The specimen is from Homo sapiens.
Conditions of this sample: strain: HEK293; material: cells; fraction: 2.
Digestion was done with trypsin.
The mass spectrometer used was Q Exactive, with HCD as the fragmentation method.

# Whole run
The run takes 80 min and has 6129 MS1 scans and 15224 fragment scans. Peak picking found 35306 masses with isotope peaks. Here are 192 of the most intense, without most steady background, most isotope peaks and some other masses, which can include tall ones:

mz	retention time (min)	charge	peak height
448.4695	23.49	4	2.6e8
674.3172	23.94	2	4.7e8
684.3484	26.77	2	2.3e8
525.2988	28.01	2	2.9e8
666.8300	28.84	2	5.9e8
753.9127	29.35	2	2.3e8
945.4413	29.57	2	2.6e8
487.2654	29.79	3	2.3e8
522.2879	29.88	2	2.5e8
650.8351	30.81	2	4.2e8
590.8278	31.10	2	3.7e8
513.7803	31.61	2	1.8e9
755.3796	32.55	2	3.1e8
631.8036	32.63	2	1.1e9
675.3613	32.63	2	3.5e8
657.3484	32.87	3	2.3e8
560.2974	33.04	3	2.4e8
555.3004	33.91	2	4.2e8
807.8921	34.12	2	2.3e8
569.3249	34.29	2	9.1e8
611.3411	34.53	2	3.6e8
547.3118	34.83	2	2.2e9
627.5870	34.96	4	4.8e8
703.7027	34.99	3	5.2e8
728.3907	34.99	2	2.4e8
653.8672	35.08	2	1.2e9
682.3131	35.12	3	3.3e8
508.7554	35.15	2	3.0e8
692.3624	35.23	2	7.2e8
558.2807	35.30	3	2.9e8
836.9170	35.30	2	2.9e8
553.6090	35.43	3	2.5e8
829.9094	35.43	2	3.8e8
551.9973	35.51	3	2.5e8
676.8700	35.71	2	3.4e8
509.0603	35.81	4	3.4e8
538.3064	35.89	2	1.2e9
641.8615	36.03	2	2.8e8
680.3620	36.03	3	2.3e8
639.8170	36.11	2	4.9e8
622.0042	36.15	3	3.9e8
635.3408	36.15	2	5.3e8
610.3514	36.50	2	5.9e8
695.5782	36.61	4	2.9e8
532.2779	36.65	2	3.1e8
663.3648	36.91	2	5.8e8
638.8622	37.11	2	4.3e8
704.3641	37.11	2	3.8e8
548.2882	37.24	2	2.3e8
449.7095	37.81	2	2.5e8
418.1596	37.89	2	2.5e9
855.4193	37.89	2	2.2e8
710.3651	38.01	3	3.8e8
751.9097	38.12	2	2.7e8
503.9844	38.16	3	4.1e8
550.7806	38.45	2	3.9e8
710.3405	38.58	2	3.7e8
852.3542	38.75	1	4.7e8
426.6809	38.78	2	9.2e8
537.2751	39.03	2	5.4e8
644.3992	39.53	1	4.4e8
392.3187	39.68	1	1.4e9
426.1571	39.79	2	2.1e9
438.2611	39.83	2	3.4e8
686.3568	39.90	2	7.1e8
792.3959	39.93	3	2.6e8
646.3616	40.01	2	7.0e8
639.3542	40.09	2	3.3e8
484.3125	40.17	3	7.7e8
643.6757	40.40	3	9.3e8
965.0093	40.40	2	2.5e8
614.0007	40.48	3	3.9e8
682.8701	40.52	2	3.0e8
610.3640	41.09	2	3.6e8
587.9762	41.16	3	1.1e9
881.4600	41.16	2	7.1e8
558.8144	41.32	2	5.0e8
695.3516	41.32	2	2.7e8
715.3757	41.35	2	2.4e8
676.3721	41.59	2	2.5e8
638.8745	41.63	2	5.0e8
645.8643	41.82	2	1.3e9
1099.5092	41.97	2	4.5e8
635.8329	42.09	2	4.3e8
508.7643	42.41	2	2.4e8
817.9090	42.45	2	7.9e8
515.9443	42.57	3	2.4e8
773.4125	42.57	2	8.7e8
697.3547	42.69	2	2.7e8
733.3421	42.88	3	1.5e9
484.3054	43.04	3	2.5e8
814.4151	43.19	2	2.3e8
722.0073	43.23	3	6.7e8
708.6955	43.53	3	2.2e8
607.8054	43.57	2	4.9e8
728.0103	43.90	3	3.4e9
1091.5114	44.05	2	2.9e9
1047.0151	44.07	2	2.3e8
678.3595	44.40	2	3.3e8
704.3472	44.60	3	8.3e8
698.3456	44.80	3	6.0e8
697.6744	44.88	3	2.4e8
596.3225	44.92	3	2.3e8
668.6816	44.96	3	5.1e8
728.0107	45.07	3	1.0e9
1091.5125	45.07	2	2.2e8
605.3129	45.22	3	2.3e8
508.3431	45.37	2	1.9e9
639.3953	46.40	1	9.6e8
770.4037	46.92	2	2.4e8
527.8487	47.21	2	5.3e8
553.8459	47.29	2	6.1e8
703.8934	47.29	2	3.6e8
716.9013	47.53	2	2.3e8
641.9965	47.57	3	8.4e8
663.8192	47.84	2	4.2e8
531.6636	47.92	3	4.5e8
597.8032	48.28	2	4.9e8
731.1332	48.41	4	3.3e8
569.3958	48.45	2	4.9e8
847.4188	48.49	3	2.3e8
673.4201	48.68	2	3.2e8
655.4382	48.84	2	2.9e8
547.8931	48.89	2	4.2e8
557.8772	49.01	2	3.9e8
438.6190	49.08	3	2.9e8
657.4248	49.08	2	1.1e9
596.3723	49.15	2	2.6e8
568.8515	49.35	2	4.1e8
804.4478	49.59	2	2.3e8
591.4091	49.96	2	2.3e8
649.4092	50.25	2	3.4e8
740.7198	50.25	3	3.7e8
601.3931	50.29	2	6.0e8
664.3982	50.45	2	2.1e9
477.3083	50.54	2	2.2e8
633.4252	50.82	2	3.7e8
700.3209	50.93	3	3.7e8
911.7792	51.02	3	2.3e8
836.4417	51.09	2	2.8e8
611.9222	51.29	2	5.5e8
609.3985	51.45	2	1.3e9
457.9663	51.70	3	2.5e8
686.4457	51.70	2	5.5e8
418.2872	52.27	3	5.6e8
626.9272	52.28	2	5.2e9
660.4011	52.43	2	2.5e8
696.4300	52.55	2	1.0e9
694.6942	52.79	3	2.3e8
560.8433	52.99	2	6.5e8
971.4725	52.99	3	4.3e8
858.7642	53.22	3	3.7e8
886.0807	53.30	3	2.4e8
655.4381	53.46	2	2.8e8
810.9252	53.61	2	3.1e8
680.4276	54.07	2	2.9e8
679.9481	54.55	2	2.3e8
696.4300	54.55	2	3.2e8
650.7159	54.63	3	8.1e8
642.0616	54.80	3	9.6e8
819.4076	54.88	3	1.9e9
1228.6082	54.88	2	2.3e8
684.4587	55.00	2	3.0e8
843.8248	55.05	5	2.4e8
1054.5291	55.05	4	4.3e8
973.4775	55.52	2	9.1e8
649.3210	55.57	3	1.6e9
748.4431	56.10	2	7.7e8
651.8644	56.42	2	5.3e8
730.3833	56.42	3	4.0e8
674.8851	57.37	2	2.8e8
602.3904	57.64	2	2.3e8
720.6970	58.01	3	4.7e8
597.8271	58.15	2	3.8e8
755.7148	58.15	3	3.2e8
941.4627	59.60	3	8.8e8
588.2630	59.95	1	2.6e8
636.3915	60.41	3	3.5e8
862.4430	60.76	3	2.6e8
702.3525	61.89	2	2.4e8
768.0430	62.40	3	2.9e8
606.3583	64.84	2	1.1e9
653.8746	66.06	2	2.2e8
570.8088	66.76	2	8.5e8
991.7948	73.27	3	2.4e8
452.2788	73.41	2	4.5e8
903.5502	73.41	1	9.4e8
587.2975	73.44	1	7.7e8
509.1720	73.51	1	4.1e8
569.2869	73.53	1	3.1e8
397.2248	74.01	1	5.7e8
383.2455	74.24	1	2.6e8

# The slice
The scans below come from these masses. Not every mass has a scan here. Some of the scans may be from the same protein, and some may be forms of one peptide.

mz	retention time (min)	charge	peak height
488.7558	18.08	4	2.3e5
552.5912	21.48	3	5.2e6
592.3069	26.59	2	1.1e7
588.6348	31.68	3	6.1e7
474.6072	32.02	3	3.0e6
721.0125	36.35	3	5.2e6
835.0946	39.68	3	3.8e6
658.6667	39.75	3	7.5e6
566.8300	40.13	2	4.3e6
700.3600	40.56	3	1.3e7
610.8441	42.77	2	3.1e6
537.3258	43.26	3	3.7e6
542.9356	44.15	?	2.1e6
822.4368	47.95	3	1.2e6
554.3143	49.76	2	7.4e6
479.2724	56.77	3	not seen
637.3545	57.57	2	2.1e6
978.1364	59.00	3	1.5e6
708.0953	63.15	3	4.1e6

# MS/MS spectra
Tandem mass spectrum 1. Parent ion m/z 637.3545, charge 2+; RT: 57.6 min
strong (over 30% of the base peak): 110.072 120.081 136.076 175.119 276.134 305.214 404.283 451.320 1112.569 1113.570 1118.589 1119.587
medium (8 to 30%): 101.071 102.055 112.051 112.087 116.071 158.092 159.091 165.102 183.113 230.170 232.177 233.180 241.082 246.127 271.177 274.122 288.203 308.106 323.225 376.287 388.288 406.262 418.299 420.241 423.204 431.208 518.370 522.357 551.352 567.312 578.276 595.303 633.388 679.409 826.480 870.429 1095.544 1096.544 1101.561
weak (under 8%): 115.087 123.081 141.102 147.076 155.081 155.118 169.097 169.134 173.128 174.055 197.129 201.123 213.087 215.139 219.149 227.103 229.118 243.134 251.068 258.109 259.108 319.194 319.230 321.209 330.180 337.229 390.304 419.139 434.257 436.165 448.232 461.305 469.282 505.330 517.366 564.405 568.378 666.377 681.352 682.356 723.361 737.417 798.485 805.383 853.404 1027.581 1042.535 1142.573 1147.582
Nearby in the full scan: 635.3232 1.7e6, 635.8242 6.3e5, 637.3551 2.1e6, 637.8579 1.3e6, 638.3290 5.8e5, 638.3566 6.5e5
Fragment matches: 101.071 Q immonium, 112.087 R-NH3 immonium, 120.081 F immonium, 158.092 y1-NH3, 175.119 y1, 271.177 y2-NH3, 288.203 y2, 305.214 intact tag, 376.287 a1, 404.283 b1, 423.204 int(FQF), 431.208 y3-NH3, 436.165 int(QFC[Carbamidomethyl]), 448.232 y3, 551.352 b2, 578.276 y4-NH3, 595.303 y4, 679.409 b3, 723.361 y5, 798.485 a4, 826.480 b4, 853.404 y6-NH3, 870.429 y6
Candidate sequences: {"[TMTpro]-VFQFC[Carbamidomethyl]LR": "secure"}

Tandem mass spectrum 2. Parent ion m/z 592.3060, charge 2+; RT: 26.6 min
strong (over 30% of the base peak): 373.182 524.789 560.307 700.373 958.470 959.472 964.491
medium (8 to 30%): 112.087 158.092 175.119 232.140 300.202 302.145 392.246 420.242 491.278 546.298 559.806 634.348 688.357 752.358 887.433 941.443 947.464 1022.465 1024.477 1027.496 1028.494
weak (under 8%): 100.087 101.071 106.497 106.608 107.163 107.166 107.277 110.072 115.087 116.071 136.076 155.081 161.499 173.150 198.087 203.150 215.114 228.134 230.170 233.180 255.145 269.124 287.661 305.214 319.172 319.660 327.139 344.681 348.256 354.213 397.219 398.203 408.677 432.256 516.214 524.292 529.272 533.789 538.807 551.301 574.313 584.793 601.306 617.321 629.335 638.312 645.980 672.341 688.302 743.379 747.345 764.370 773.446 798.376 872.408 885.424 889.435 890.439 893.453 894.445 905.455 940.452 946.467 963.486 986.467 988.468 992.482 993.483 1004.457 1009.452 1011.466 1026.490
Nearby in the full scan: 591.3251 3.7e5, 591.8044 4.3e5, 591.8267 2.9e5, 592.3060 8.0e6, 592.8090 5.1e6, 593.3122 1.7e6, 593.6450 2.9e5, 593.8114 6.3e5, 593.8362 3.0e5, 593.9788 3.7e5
Fragment matches: 112.087 R-NH3 immonium, 158.092 y1-NH3, 175.119 y1, 215.114 y2-NH3, 232.140 y2, 302.145 y3-NH3, 305.214 intact tag, 319.172 y3, 392.246 a1, 420.242 b1, 432.256 y4, 491.278 b2, 529.272 y5-NH3, 546.298 y5, 560.307 precursor-CH4SO²⁺, 574.313 b3-CH4SO, 629.335 y6-CH4SO, 638.312 b3, 688.357 b4-CH4SO, 700.373 y7-CH4SO, 747.345 y7-NH3, 752.358 b4, 764.370 y7
Candidate sequences: {"[TMTpro]-DAM[Oxidation]NLSGR": "secure"}

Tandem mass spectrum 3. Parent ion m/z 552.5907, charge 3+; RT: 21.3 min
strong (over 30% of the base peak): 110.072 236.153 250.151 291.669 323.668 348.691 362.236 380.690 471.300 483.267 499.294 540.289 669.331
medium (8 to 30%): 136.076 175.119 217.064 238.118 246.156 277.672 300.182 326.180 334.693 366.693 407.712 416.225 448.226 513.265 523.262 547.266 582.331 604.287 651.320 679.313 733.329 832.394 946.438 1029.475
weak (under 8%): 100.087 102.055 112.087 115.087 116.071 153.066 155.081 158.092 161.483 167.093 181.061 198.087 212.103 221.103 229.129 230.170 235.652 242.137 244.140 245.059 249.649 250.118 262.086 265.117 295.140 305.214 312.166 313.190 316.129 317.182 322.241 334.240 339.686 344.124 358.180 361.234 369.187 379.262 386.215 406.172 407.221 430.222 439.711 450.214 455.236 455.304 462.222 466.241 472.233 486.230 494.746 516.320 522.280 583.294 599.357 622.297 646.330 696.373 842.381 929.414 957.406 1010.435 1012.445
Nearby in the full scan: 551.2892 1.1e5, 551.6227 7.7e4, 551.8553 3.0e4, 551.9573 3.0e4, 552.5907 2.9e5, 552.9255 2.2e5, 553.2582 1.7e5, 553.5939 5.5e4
Fragment matches: 102.055 E immonium, 110.072 H immonium, 112.087 R-NH3 immonium, 136.076 Y immonium, 155.081 int(GP), 158.092 y1-NH3, 175.119 y1, 212.103 int(GPG), 229.129 y2-NH3, 246.156 y2, 250.151 b2²⁺, 262.086 int(M[Oxidation]N), 305.214 intact tag, 323.668 b3²⁺, 334.240 a1, 362.236 b1, 380.690 b4²⁺, 386.215 y4-CH4SO, 450.214 y4, 462.222 b5²⁺, 471.300 a2, 483.267 y5-CH4SO, 499.294 b2, 540.289 y6-CH4SO, 547.266 y5, 582.331 b3-CH4SO, 604.287 y6, 646.330 b3, 669.331 y7-CH4SO, 696.373 b4-CH4SO, 733.329 y7, 832.394 y8-CH4SO, 946.438 y9-CH4SO, 1010.435 y9
Candidate sequences: {"[TMTpro]-GHM[Oxidation]NYEGPGM[Oxidation]AR": "secure"}

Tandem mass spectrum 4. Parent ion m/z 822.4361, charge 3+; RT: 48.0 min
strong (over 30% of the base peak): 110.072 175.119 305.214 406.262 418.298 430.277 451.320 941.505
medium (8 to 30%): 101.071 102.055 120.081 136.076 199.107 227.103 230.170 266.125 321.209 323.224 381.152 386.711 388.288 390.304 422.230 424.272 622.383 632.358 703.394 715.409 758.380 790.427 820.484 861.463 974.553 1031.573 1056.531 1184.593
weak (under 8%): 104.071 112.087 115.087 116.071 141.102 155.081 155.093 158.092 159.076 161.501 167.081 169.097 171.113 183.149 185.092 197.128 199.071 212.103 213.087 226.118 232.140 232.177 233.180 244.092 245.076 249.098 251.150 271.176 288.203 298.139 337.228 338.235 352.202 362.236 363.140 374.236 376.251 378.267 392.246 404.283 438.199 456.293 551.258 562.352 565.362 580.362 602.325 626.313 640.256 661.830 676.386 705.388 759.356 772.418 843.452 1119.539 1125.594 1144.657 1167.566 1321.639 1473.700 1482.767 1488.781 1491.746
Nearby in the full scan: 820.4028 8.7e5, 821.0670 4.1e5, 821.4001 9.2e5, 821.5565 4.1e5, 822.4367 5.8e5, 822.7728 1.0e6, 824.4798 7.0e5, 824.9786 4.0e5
Fragment matches: 101.071 Q immonium, 102.055 E immonium, 110.072 H immonium, 112.087 R-NH3 immonium, 158.092 y1-NH3, 159.076 int(AS), 171.113 int(IG), 175.119 y1, 185.092 int(DP-CO), 199.107 int(PE-CO), 213.087 int(DP), 227.103 int(PE), 244.092 int(QD), 251.150 int(LH), 266.125 int(HQ), 271.176 y2-NH3, 288.203 y2, 298.139 int(PEA), 305.214 intact tag, 378.267 a1, 381.152 int(HQD), 406.262 b1, 430.277 y4, 602.325 y6, 632.358 b3, 703.394 b4, 705.388 b11²⁺, 715.409 y7, 772.418 b5-H2O, 790.427 b5, 843.452 b6-H2O, 861.463 b6, 941.505 y9, 974.553 b7, 1031.573 b8, 1056.531 y10, 1144.657 b9, 1167.566 y11-NH3, 1184.593 y11, 1321.639 y12, 1491.746 y14
Candidate sequences: {"[TMTpro]-TPEASAIGLHQDPELGDAALR": "secure"}

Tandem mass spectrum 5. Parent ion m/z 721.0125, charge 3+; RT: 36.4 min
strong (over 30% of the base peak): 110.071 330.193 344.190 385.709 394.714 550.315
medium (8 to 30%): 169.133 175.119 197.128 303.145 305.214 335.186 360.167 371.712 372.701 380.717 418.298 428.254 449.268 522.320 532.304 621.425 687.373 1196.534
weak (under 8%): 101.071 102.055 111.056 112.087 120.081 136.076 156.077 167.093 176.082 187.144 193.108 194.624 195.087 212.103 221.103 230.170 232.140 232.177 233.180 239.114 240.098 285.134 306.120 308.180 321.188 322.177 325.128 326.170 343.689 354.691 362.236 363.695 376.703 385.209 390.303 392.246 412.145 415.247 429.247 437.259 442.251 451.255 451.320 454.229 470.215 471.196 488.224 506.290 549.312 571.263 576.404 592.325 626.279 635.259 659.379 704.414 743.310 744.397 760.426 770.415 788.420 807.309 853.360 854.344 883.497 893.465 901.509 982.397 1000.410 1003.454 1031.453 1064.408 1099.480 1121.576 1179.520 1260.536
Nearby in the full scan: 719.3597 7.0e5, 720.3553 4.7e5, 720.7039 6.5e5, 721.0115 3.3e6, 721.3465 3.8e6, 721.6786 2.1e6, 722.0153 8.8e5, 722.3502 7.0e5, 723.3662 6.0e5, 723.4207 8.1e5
Fragment matches: 101.071 Q immonium, 102.055 E immonium, 110.071 H immonium, 120.081 F immonium, 167.093 int(GH-CO), 169.133 int(PV-CO), 195.087 int(GH), 197.128 int(PV), 221.103 int(TH-H2O), 239.114 int(TH), 285.134 y2-H2O, 303.145 y2, 305.214 intact tag, 326.170 int(PVE), 335.186 b4-H2O²⁺, 344.190 b4²⁺, 360.167 y3, 385.709 b5-H2O²⁺, 392.246 b1, 394.714 b5²⁺, 442.251 b6-H2O²⁺, 449.268 b2, 451.255 b6²⁺, 454.229 int(PVEQ), 470.215 y4-H2O, 471.196 y4-NH3, 488.224 y4, 522.320 a3, 532.304 b3-H2O, 549.312 b8²⁺, 550.315 b3, 571.263 y5-CH4SO, 626.279 int(PVEQGD), 635.259 y5, 659.379 a4, 687.373 b4, 743.310 y7-CH4SO, 760.426 a5, 770.415 b5-H2O, 788.420 b5, 807.309 y7, 883.497 b6-H2O, 901.509 b6, 1000.410 y9-CH4SO, 1064.408 y9, 1099.480 y10-CH4SO, 1196.534 y11-CH4SO, 1260.536 y11
Candidate sequences: {"[TMTpro]-SGTHTLPVEQGDM[Oxidation]QGHF": "secure"}

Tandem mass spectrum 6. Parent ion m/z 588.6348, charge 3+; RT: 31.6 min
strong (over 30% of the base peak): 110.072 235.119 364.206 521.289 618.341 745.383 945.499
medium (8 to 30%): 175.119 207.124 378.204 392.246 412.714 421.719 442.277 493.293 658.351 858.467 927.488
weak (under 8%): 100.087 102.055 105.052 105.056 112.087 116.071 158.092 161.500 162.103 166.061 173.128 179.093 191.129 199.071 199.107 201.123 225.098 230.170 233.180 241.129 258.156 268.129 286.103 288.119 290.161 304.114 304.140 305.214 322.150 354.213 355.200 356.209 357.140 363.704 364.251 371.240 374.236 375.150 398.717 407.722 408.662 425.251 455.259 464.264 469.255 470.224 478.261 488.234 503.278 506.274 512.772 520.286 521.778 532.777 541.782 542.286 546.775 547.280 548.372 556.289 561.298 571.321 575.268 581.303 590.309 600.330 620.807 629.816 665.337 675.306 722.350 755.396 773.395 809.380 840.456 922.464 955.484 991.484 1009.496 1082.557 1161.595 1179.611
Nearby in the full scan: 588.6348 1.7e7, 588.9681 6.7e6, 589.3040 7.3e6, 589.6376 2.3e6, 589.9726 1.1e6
Fragment matches: 102.055 E immonium, 110.072 H immonium, 112.087 R-NH3 immonium, 158.092 y1-NH3, 173.128 int(SL-CO), 175.119 y1, 201.123 int(SL), 207.124 int(PH-CO), 225.098 int(HS), 235.119 int(PH), 258.156 y2-CH4SO, 286.103 int(SSE-H2O), 288.119 int(SEA), 304.114 int(SSE), 305.214 intact tag, 322.150 y2, 364.251 a1, 371.240 y3-CH4SO, 375.150 int(SSEA), 378.204 b4²⁺, 392.246 b1, 412.714 b5-H2O²⁺, 421.719 b5²⁺, 442.277 y4-CH4SO, 469.255 b6-H2O²⁺, 478.261 b6²⁺, 493.293 a2, 503.278 b2-H2O, 506.274 y4, 512.772 b7-H2O²⁺, 521.289 b2, 521.778 b7²⁺, 556.289 b8-H2O²⁺, 571.321 y5-CH4SO, 600.330 b3-H2O, 618.341 b3, 620.807 b9-H2O²⁺, 629.816 b9²⁺, 658.351 y6-CH4SO, 665.337 b10²⁺, 722.350 y6, 745.383 y7-CH4SO, 755.396 b4, 809.380 y7, 858.467 y8-CH4SO, 922.464 y8, 945.499 y9-CH4SO, 991.484 y9-H2O, 1009.496 y9, 1082.557 y10-CH4SO, 1179.611 y11-CH4SO
Candidate sequences: {"[TMTpro]-SEPHSLSSEALM[Oxidation]R": "secure"}

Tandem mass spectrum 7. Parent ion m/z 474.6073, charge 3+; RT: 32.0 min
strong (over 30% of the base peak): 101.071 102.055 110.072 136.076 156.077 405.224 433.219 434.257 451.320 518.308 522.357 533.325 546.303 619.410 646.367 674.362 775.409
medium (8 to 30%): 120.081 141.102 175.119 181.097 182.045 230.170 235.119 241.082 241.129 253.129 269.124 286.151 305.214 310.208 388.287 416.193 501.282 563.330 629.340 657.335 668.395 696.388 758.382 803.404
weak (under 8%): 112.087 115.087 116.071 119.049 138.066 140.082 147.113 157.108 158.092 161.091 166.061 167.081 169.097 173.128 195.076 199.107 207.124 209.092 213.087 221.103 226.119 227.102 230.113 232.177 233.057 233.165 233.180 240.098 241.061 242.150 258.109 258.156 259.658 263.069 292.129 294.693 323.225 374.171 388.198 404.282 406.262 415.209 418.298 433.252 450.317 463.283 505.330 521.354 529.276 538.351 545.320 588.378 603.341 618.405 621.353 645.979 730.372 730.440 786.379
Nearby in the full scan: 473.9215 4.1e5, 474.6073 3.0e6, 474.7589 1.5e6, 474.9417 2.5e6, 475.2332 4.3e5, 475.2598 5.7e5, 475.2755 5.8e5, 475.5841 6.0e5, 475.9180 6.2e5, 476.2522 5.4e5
Fragment matches: 101.071 Q immonium, 102.055 E immonium, 112.087 R-NH3 immonium, 120.081 F immonium, 258.156 a2, 269.124 b2-NH3, 286.151 b2, 305.214 intact tag, 310.208 y3²⁺, 405.224 a3, 415.209 b3-H2O, 416.193 b3-NH3, 433.219 b3, 451.320 y1, 505.330 y2-NH3, 518.308 a4, 522.357 y2, 529.276 b4-NH3, 546.303 b4, 619.410 y3, 646.367 a5, 657.335 b5-NH3, 674.362 b5, 730.440 y4-H2O, 775.409 a6, 786.379 b6-NH3, 803.404 b6
Candidate sequences: {"REFIQEPAK[TMTpro]": "secure"}

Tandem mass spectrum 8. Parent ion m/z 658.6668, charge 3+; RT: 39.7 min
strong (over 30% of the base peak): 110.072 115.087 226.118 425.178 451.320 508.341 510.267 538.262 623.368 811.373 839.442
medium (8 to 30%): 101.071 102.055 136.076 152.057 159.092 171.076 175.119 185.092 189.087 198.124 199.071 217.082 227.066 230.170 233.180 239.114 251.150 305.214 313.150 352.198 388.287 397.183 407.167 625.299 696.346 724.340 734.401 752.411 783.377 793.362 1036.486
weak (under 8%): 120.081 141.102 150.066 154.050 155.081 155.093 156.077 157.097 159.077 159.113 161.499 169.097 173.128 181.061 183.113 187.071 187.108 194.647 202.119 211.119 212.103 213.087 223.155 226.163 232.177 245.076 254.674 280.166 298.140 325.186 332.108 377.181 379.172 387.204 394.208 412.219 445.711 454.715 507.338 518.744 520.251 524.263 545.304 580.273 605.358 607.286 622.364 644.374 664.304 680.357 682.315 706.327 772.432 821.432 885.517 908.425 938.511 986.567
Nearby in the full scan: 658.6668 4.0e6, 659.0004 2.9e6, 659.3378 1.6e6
Fragment matches: 101.071 Q immonium, 102.055 E immonium, 110.072 H immonium, 157.097 int(SP-CO), 159.077 a2, 159.092 W immonium, 159.113 int(VS-CO), 169.097 int(VS-H2O), 185.092 int(SP), 187.071 b2, 187.108 int(VS), 189.087 int(SE-CO), 198.124 int(PQ-CO), 199.071 int(SE-H2O), 211.119 int(TH-CO), 217.082 int(SE), 223.155 int(HL-CO), 226.118 int(PQ), 226.163 y1²⁺, 227.066 int(ED-H2O), 239.114 int(TH), 245.076 int(ED), 251.150 int(HL), 254.674 y2²⁺, 305.214 intact tag, 313.150 int(SPQ), 325.186 int(PQV), 332.108 int(SED), 352.198 int(THL), 387.204 int(LWS), 397.183 b7-H2O²⁺, 407.167 b4-H2O, 412.219 int(SPQV), 425.178 b4, 445.711 b8-H2O²⁺, 451.320 y1, 454.715 b8²⁺, 508.341 y2, 510.267 a5, 518.744 b9²⁺, 520.251 b5-H2O, 524.263 int(HLWS), 538.262 b5, 605.358 y3-H2O, 623.368 y3, 696.346 a6, 706.327 b6-H2O, 724.340 b6, 734.401 y4-H2O, 752.411 y4, 783.377 a7, 793.362 b7-H2O, 811.373 b7, 821.432 y5-H2O, 839.442 y5, 908.425 b8, 938.511 y6, 1036.486 b9
Candidate sequences: {"GETHLWSPQVSEDGK[TMTpro]": "secure"}

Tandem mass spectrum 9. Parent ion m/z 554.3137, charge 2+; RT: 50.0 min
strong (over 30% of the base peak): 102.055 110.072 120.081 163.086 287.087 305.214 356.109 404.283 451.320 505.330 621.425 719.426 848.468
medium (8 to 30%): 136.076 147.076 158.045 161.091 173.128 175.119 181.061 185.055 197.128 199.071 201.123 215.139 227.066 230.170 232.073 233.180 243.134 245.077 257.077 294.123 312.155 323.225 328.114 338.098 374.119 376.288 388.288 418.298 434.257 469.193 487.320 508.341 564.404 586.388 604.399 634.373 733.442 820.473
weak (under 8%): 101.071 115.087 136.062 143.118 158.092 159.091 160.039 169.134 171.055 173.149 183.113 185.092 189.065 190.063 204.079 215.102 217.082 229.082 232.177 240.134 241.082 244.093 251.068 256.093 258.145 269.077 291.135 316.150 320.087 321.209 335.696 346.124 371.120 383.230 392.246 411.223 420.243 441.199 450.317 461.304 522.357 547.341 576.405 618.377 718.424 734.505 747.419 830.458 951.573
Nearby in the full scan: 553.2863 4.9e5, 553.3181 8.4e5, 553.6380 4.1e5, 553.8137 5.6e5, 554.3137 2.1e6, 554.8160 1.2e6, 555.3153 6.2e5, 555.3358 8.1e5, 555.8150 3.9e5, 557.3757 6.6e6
Fragment matches: no ion series assigned
Candidate sequences: unidentified

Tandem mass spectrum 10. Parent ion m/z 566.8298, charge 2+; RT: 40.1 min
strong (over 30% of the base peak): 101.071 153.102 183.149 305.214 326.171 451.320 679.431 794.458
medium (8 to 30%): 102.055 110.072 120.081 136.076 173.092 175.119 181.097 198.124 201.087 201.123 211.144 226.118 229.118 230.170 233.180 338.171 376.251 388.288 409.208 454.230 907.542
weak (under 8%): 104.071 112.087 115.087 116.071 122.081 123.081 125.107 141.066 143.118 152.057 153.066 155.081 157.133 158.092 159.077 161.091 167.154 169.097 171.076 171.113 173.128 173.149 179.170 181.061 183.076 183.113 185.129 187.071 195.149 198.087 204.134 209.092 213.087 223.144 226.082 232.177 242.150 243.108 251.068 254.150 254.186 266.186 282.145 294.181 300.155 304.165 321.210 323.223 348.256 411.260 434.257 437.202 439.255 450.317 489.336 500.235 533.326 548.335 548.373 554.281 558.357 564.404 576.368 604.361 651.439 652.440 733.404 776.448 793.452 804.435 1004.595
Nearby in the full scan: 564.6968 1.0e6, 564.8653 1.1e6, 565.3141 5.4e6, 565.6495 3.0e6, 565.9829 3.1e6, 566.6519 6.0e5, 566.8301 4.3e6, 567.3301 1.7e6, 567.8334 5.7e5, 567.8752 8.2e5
Fragment matches: 169.097 b2, 198.124 a3, 226.118 b3, 305.214 intact tag, 451.320 y1, 454.230 b5, 564.404 y2, 679.431 y3, 776.448 y4-H2O, 794.458 y4, 907.542 y5
Candidate sequences: {"APGIDDIK[TMTpro]": "secure"}

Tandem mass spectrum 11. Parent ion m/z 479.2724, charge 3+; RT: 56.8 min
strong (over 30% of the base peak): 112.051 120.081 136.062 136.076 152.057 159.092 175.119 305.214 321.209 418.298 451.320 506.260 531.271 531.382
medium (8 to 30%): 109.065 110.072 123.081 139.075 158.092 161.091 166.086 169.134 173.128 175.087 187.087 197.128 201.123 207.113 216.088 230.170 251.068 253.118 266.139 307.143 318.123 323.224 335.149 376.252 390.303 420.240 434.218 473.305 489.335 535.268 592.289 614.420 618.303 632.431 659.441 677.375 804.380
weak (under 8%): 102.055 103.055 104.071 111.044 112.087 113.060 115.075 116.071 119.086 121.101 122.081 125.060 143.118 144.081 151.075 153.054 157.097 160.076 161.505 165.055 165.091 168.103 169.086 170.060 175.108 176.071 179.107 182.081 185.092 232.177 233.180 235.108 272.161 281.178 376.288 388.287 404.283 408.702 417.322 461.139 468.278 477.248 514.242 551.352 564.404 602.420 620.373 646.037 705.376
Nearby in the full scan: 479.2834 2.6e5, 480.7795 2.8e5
Fragment matches: 112.087 R-NH3 immonium, 158.092 y1-NH3, 159.092 W immonium, 175.119 y1, 266.139 y4²⁺, 305.214 intact tag, 318.123 y2-NH3, 335.149 y2, 390.303 a1, 418.298 b1, 434.218 y3, 514.242 y4-NH3, 531.271 y4, 531.382 b2, 614.420 b3-H2O, 618.303 y5, 632.431 b3, 804.380 y6
Candidate sequences: {"[TMTpro]-LITWSPVC[Carbamidomethyl]R": "secure"}

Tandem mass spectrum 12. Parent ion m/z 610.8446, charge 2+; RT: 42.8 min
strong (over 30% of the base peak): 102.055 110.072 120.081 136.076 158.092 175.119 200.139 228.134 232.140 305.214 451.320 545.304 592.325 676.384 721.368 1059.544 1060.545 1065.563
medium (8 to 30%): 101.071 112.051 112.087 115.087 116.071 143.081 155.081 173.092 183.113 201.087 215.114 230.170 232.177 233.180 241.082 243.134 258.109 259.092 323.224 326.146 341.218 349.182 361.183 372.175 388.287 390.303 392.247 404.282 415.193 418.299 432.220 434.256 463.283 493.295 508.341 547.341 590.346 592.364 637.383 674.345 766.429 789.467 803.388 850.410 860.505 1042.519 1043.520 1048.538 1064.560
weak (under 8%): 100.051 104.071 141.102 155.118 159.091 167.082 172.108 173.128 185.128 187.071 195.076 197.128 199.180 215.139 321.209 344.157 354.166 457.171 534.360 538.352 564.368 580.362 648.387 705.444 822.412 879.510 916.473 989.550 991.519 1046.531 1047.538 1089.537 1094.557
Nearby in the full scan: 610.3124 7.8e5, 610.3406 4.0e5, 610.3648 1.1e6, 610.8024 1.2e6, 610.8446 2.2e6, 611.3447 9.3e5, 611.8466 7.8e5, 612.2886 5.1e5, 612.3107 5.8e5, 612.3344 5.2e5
Fragment matches: 102.055 E immonium, 112.087 R-NH3 immonium, 158.092 y1-NH3, 175.119 y1, 215.114 y2-NH3, 232.140 y2, 258.109 int(AEG), 305.214 intact tag, 344.157 y3-NH3, 354.166 int(EEI-H2O), 361.183 y3, 372.175 int(EEI), 390.303 a1, 415.193 y4-NH3, 418.299 b1, 432.220 y4, 545.304 y5, 547.341 b2, 648.387 a3, 674.345 y6, 676.384 b3, 789.467 b4, 803.388 y7, 860.505 b5, 989.550 b6
Candidate sequences: {"[TMTpro]-IEEIAEGR": "secure"}

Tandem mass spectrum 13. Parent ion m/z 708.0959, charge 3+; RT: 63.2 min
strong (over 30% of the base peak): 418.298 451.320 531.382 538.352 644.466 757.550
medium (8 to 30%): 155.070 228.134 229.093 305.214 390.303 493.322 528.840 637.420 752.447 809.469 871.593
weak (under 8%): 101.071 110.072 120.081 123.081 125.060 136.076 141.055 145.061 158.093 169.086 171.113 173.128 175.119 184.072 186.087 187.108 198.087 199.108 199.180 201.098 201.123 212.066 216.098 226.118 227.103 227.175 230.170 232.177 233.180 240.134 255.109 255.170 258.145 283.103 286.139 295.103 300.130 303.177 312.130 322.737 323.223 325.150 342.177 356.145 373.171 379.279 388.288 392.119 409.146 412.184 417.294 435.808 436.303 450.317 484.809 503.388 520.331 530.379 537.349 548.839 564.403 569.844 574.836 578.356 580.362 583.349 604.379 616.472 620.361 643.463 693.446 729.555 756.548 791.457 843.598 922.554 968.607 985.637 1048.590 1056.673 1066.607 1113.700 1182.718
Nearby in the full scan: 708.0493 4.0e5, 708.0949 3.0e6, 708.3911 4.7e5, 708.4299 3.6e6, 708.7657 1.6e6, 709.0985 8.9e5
Fragment matches: 145.061 int(GS), 158.093 int(NA-CO), 171.113 int(LG), 173.128 int(SL-CO), 186.087 int(NA), 187.108 int(VS), 198.087 int(AGS-H2O), 199.180 int(LL-CO), 201.098 int(NN-CO), 201.123 int(SL), 216.098 int(AGS), 227.175 int(LL), 228.134 int(IN), 229.093 int(NN), 240.134 int(GSL-H2O), 258.145 int(GSL), 286.139 int(LGD), 300.130 int(NNA), 305.214 intact tag, 342.177 int(INN), 373.171 int(SLGD), 390.303 a1, 418.298 b1, 451.320 y1, 503.388 a2, 531.382 b2, 538.352 y2, 616.472 a3, 637.420 y3, 644.466 b3, 729.555 a4, 752.447 y4, 757.550 b4, 791.457 y5-H2O, 809.469 y5, 843.598 a5, 871.593 b5, 922.554 y6, 968.607 b6-NH3, 985.637 b6, 1048.590 y8-H2O, 1056.673 b7, 1066.607 y8, 1113.700 b8, 1182.718 b9-H2O
Candidate sequences: {"[TMTpro]-LLLINNAGSLGDVSK[TMTpro]": "secure"}

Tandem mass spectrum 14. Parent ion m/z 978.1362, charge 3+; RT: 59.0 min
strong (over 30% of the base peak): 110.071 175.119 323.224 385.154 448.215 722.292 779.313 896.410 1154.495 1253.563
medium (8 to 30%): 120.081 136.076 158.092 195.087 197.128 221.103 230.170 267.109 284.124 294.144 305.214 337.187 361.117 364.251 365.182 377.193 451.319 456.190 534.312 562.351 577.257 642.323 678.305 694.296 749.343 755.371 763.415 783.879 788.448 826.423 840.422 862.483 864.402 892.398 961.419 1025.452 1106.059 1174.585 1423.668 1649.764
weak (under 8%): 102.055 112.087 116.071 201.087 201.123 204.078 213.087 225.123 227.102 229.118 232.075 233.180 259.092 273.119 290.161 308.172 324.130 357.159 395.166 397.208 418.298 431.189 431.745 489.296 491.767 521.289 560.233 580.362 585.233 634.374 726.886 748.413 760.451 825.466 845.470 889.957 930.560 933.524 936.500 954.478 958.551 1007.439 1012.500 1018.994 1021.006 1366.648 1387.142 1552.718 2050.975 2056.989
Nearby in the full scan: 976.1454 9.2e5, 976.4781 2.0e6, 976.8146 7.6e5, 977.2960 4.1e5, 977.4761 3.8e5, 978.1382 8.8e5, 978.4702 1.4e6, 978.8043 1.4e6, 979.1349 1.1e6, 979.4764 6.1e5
Fragment matches: 102.055 E immonium, 110.071 H immonium, 112.087 R-NH3 immonium, 120.081 F immonium, 158.092 y1-NH3, 175.119 y1, 195.087 int(HG), 201.087 int(AE), 201.123 int(IS), 204.078 int(C[Carbamidomethyl]A-CO), 227.102 int(PE), 229.118 int(VE), 232.075 int(C[Carbamidomethyl]A), 259.092 int(EE), 267.109 int(EH), 273.119 y2-NH3, 284.124 int(PEG), 305.214 intact tag, 308.172 int(HGI), 324.130 int(EHG), 361.117 int(C[Carbamidomethyl]AE), 395.166 int(AEHG), 397.208 int(PEGI), 431.189 y4-NH3, 448.215 y4, 560.233 y5-NH3, 577.257 y5, 642.323 b9²⁺, 678.305 y6, 749.343 y7, 755.371 b11²⁺, 783.879 b12²⁺, 840.422 b13²⁺, 889.957 b14²⁺, 896.410 y8, 954.478 b15²⁺, 1007.439 y9-H2O, 1018.994 b16²⁺, 1025.452 y9, 1154.495 y10, 1253.563 y11, 1366.648 y12, 1423.668 y13, 1552.718 y14, 1649.764 y15
Candidate sequences: {"[TMTpro]-Q[Ammonia-loss]LC[Carbamidomethyl]AEHGISPEGIVEEFATEGTDR": "favoured"}

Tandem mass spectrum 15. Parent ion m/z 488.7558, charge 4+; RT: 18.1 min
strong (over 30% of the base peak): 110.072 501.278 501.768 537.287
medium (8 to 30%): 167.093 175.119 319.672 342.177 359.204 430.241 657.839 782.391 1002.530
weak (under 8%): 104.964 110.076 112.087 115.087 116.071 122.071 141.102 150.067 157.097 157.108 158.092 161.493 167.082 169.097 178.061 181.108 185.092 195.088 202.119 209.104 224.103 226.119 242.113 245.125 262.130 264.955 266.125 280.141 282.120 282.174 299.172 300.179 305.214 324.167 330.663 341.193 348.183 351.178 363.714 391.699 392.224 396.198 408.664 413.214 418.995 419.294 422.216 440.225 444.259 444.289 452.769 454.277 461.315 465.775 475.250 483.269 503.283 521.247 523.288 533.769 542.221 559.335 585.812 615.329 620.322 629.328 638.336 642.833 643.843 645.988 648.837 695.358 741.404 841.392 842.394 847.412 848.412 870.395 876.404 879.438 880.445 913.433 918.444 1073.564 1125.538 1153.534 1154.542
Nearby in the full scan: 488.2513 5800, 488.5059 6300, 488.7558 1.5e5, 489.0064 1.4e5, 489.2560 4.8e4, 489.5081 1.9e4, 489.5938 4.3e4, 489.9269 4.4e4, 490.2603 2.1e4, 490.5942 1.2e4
Fragment matches: 110.072 H immonium, 112.087 R-NH3 immonium, 141.102 int(AP-CO), 157.097 int(PS-CO), 157.108 y1-H2O, 158.092 y1-NH3, 167.082 int(PS-H2O), 167.093 int(GH-CO), 169.097 int(AP), 175.119 y1, 181.108 int(HA-CO), 185.092 int(PS), 195.088 int(GH), 209.104 int(HA), 224.103 int(PSG-H2O), 226.119 int(PQ), 242.113 int(PSG), 245.125 y2-NH3, 266.125 int(GHA), 280.141 int(HAA), 282.120 int(SGH), 305.214 intact tag, 319.672 y6²⁺, 341.193 y3-H2O, 342.177 y3-NH3, 348.183 y7²⁺, 359.204 y3, 363.714 b4-NH3²⁺, 391.699 y8²⁺, 392.224 b5-NH3²⁺, 413.214 y4-NH3, 430.241 y4, 440.225 y9²⁺, 444.259 b6²⁺, 461.315 b1, 483.269 y5-H2O, 501.278 y5, 501.768 b7²⁺, 521.247 int(PSGHAA), 537.287 b8²⁺, 542.221 int(PQGGSD), 585.812 b9²⁺, 620.322 y6-H2O, 629.328 b10²⁺, 638.336 y6, 648.837 b11-H2O²⁺, 657.839 b11²⁺, 695.358 y7, 782.391 y8, 879.438 y9, 880.445 b16-H2O²⁺, 1002.530 b7, 1073.564 b8
Candidate sequences: {"[TMTpro]-RPQGGSDAPSGHAAPSR": "secure"}

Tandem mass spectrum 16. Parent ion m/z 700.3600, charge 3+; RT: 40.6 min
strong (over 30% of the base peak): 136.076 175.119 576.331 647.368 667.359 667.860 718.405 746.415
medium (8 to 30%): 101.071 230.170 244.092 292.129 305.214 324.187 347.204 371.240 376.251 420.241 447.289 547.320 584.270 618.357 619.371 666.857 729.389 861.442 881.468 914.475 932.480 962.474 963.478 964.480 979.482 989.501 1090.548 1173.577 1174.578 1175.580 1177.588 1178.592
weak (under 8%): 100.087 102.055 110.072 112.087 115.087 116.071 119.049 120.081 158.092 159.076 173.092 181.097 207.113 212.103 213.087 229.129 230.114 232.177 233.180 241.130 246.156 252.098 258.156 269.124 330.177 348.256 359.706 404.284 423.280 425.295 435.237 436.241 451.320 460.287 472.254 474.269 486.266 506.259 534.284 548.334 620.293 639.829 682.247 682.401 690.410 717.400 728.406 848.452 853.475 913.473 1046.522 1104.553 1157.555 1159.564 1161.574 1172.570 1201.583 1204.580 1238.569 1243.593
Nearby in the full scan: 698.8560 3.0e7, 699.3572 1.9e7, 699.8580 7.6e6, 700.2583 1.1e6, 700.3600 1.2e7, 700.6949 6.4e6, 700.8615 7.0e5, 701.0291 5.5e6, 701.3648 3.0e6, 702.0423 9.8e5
Fragment matches: 101.071 Q immonium, 102.055 E immonium, 112.087 R-NH3 immonium, 136.076 Y immonium, 158.092 y1-NH3, 159.076 int(TG), 173.092 int(TA), 175.119 y1, 212.103 int(QT-H2O), 229.129 y2-NH3, 230.114 int(QT), 244.092 int(DQ), 246.156 y2, 292.129 int(YQ), 305.214 intact tag, 330.177 y3-NH3, 347.204 y3, 348.256 a1, 376.251 b1, 447.289 b2, 460.287 y4, 547.320 y5, 548.334 a3, 576.331 b3, 618.357 y6, 619.371 a4, 647.368 b4, 690.410 a5, 718.405 b5, 728.406 y7-H2O, 729.389 y7-NH3, 746.415 y7, 853.475 a6, 861.442 y8, 881.468 b6, 914.475 y9-H2O, 932.480 y9, 989.501 y10, 1090.548 y11, 1201.583 y12-NH3
Candidate sequences: {"[TMTpro]-AAEAAYQTGADQASITAR": "secure"}

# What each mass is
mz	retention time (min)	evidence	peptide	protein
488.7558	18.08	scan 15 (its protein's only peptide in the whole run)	[TMTpro]-RPQGGSDAPSGHAAPSR	ZNF414 (rests on one peptide)
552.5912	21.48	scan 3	[TMTpro]-GHM[Oxidation]NYEGPGM[Oxidation]AR	WNK1
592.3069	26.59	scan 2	[TMTpro]-DAM[Oxidation]NLSGR	WNK1
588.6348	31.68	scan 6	[TMTpro]-SEPHSLSSEALM[Oxidation]R	DIABLO
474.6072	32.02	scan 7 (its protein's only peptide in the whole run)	REFIQEPAK[TMTpro]	PRMT5 (rests on one peptide)
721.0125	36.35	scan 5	[TMTpro]-SGTHTLPVEQGDM[Oxidation]QGHF	A2M of Bos taurus, a contaminant
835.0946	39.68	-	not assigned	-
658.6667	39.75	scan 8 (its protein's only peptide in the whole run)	GETHLWSPQVSEDGK[TMTpro]	PDLIM3 (rests on one peptide)
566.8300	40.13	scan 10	APGIDDIK[TMTpro]	WNK1
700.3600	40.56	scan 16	[TMTpro]-AAEAAYQTGADQASITAR	DIABLO
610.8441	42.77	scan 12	[TMTpro]-IEEIAEGR	MTMR3
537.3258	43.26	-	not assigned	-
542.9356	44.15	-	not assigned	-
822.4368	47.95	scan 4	[TMTpro]-TPEASAIGLHQDPELGDAALR	MTMR3
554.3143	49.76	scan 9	not assigned	-
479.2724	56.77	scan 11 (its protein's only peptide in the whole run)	[TMTpro]-LITWSPVC[Carbamidomethyl]R	GPX1 (rests on one peptide)
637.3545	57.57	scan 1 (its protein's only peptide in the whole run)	[TMTpro]-VFQFC[Carbamidomethyl]LR	MTMR12 (rests on one peptide)
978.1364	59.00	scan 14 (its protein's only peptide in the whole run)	[TMTpro]-Q[Ammonia-loss]LC[Carbamidomethyl]AEHGISPEGIVEEFATEGTDR (uncertain)	TUBG1 (or a close relative), if the peptide is right (rests on one peptide)
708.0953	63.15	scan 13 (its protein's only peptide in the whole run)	[TMTpro]-LLLINNAGSLGDVSK[TMTpro]	SPR (rests on one peptide)

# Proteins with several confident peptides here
- Scans 2, 3 and 10: 3 peptides of Serine/threonine-protein kinase WNK1 (WNK1, Q9H4A3). These scans cover residues 1646-1653, 2260-2267 and 2272-2283 of its 2382 residues.
- Scans 4 and 12: 2 peptides of Phosphatidylinositol-3,5-bisphosphate 3-phosphatase MTMR3 (MTMR3, Q13615). These scans cover residues 731-751 and 798-805 of its 1198 residues.
- Scans 6 and 16: 2 peptides of Diablo IAP-binding mitochondrial protein (DIABLO, Q9NR28). These scans cover residues 63-75 and 167-184 of its 239 residues.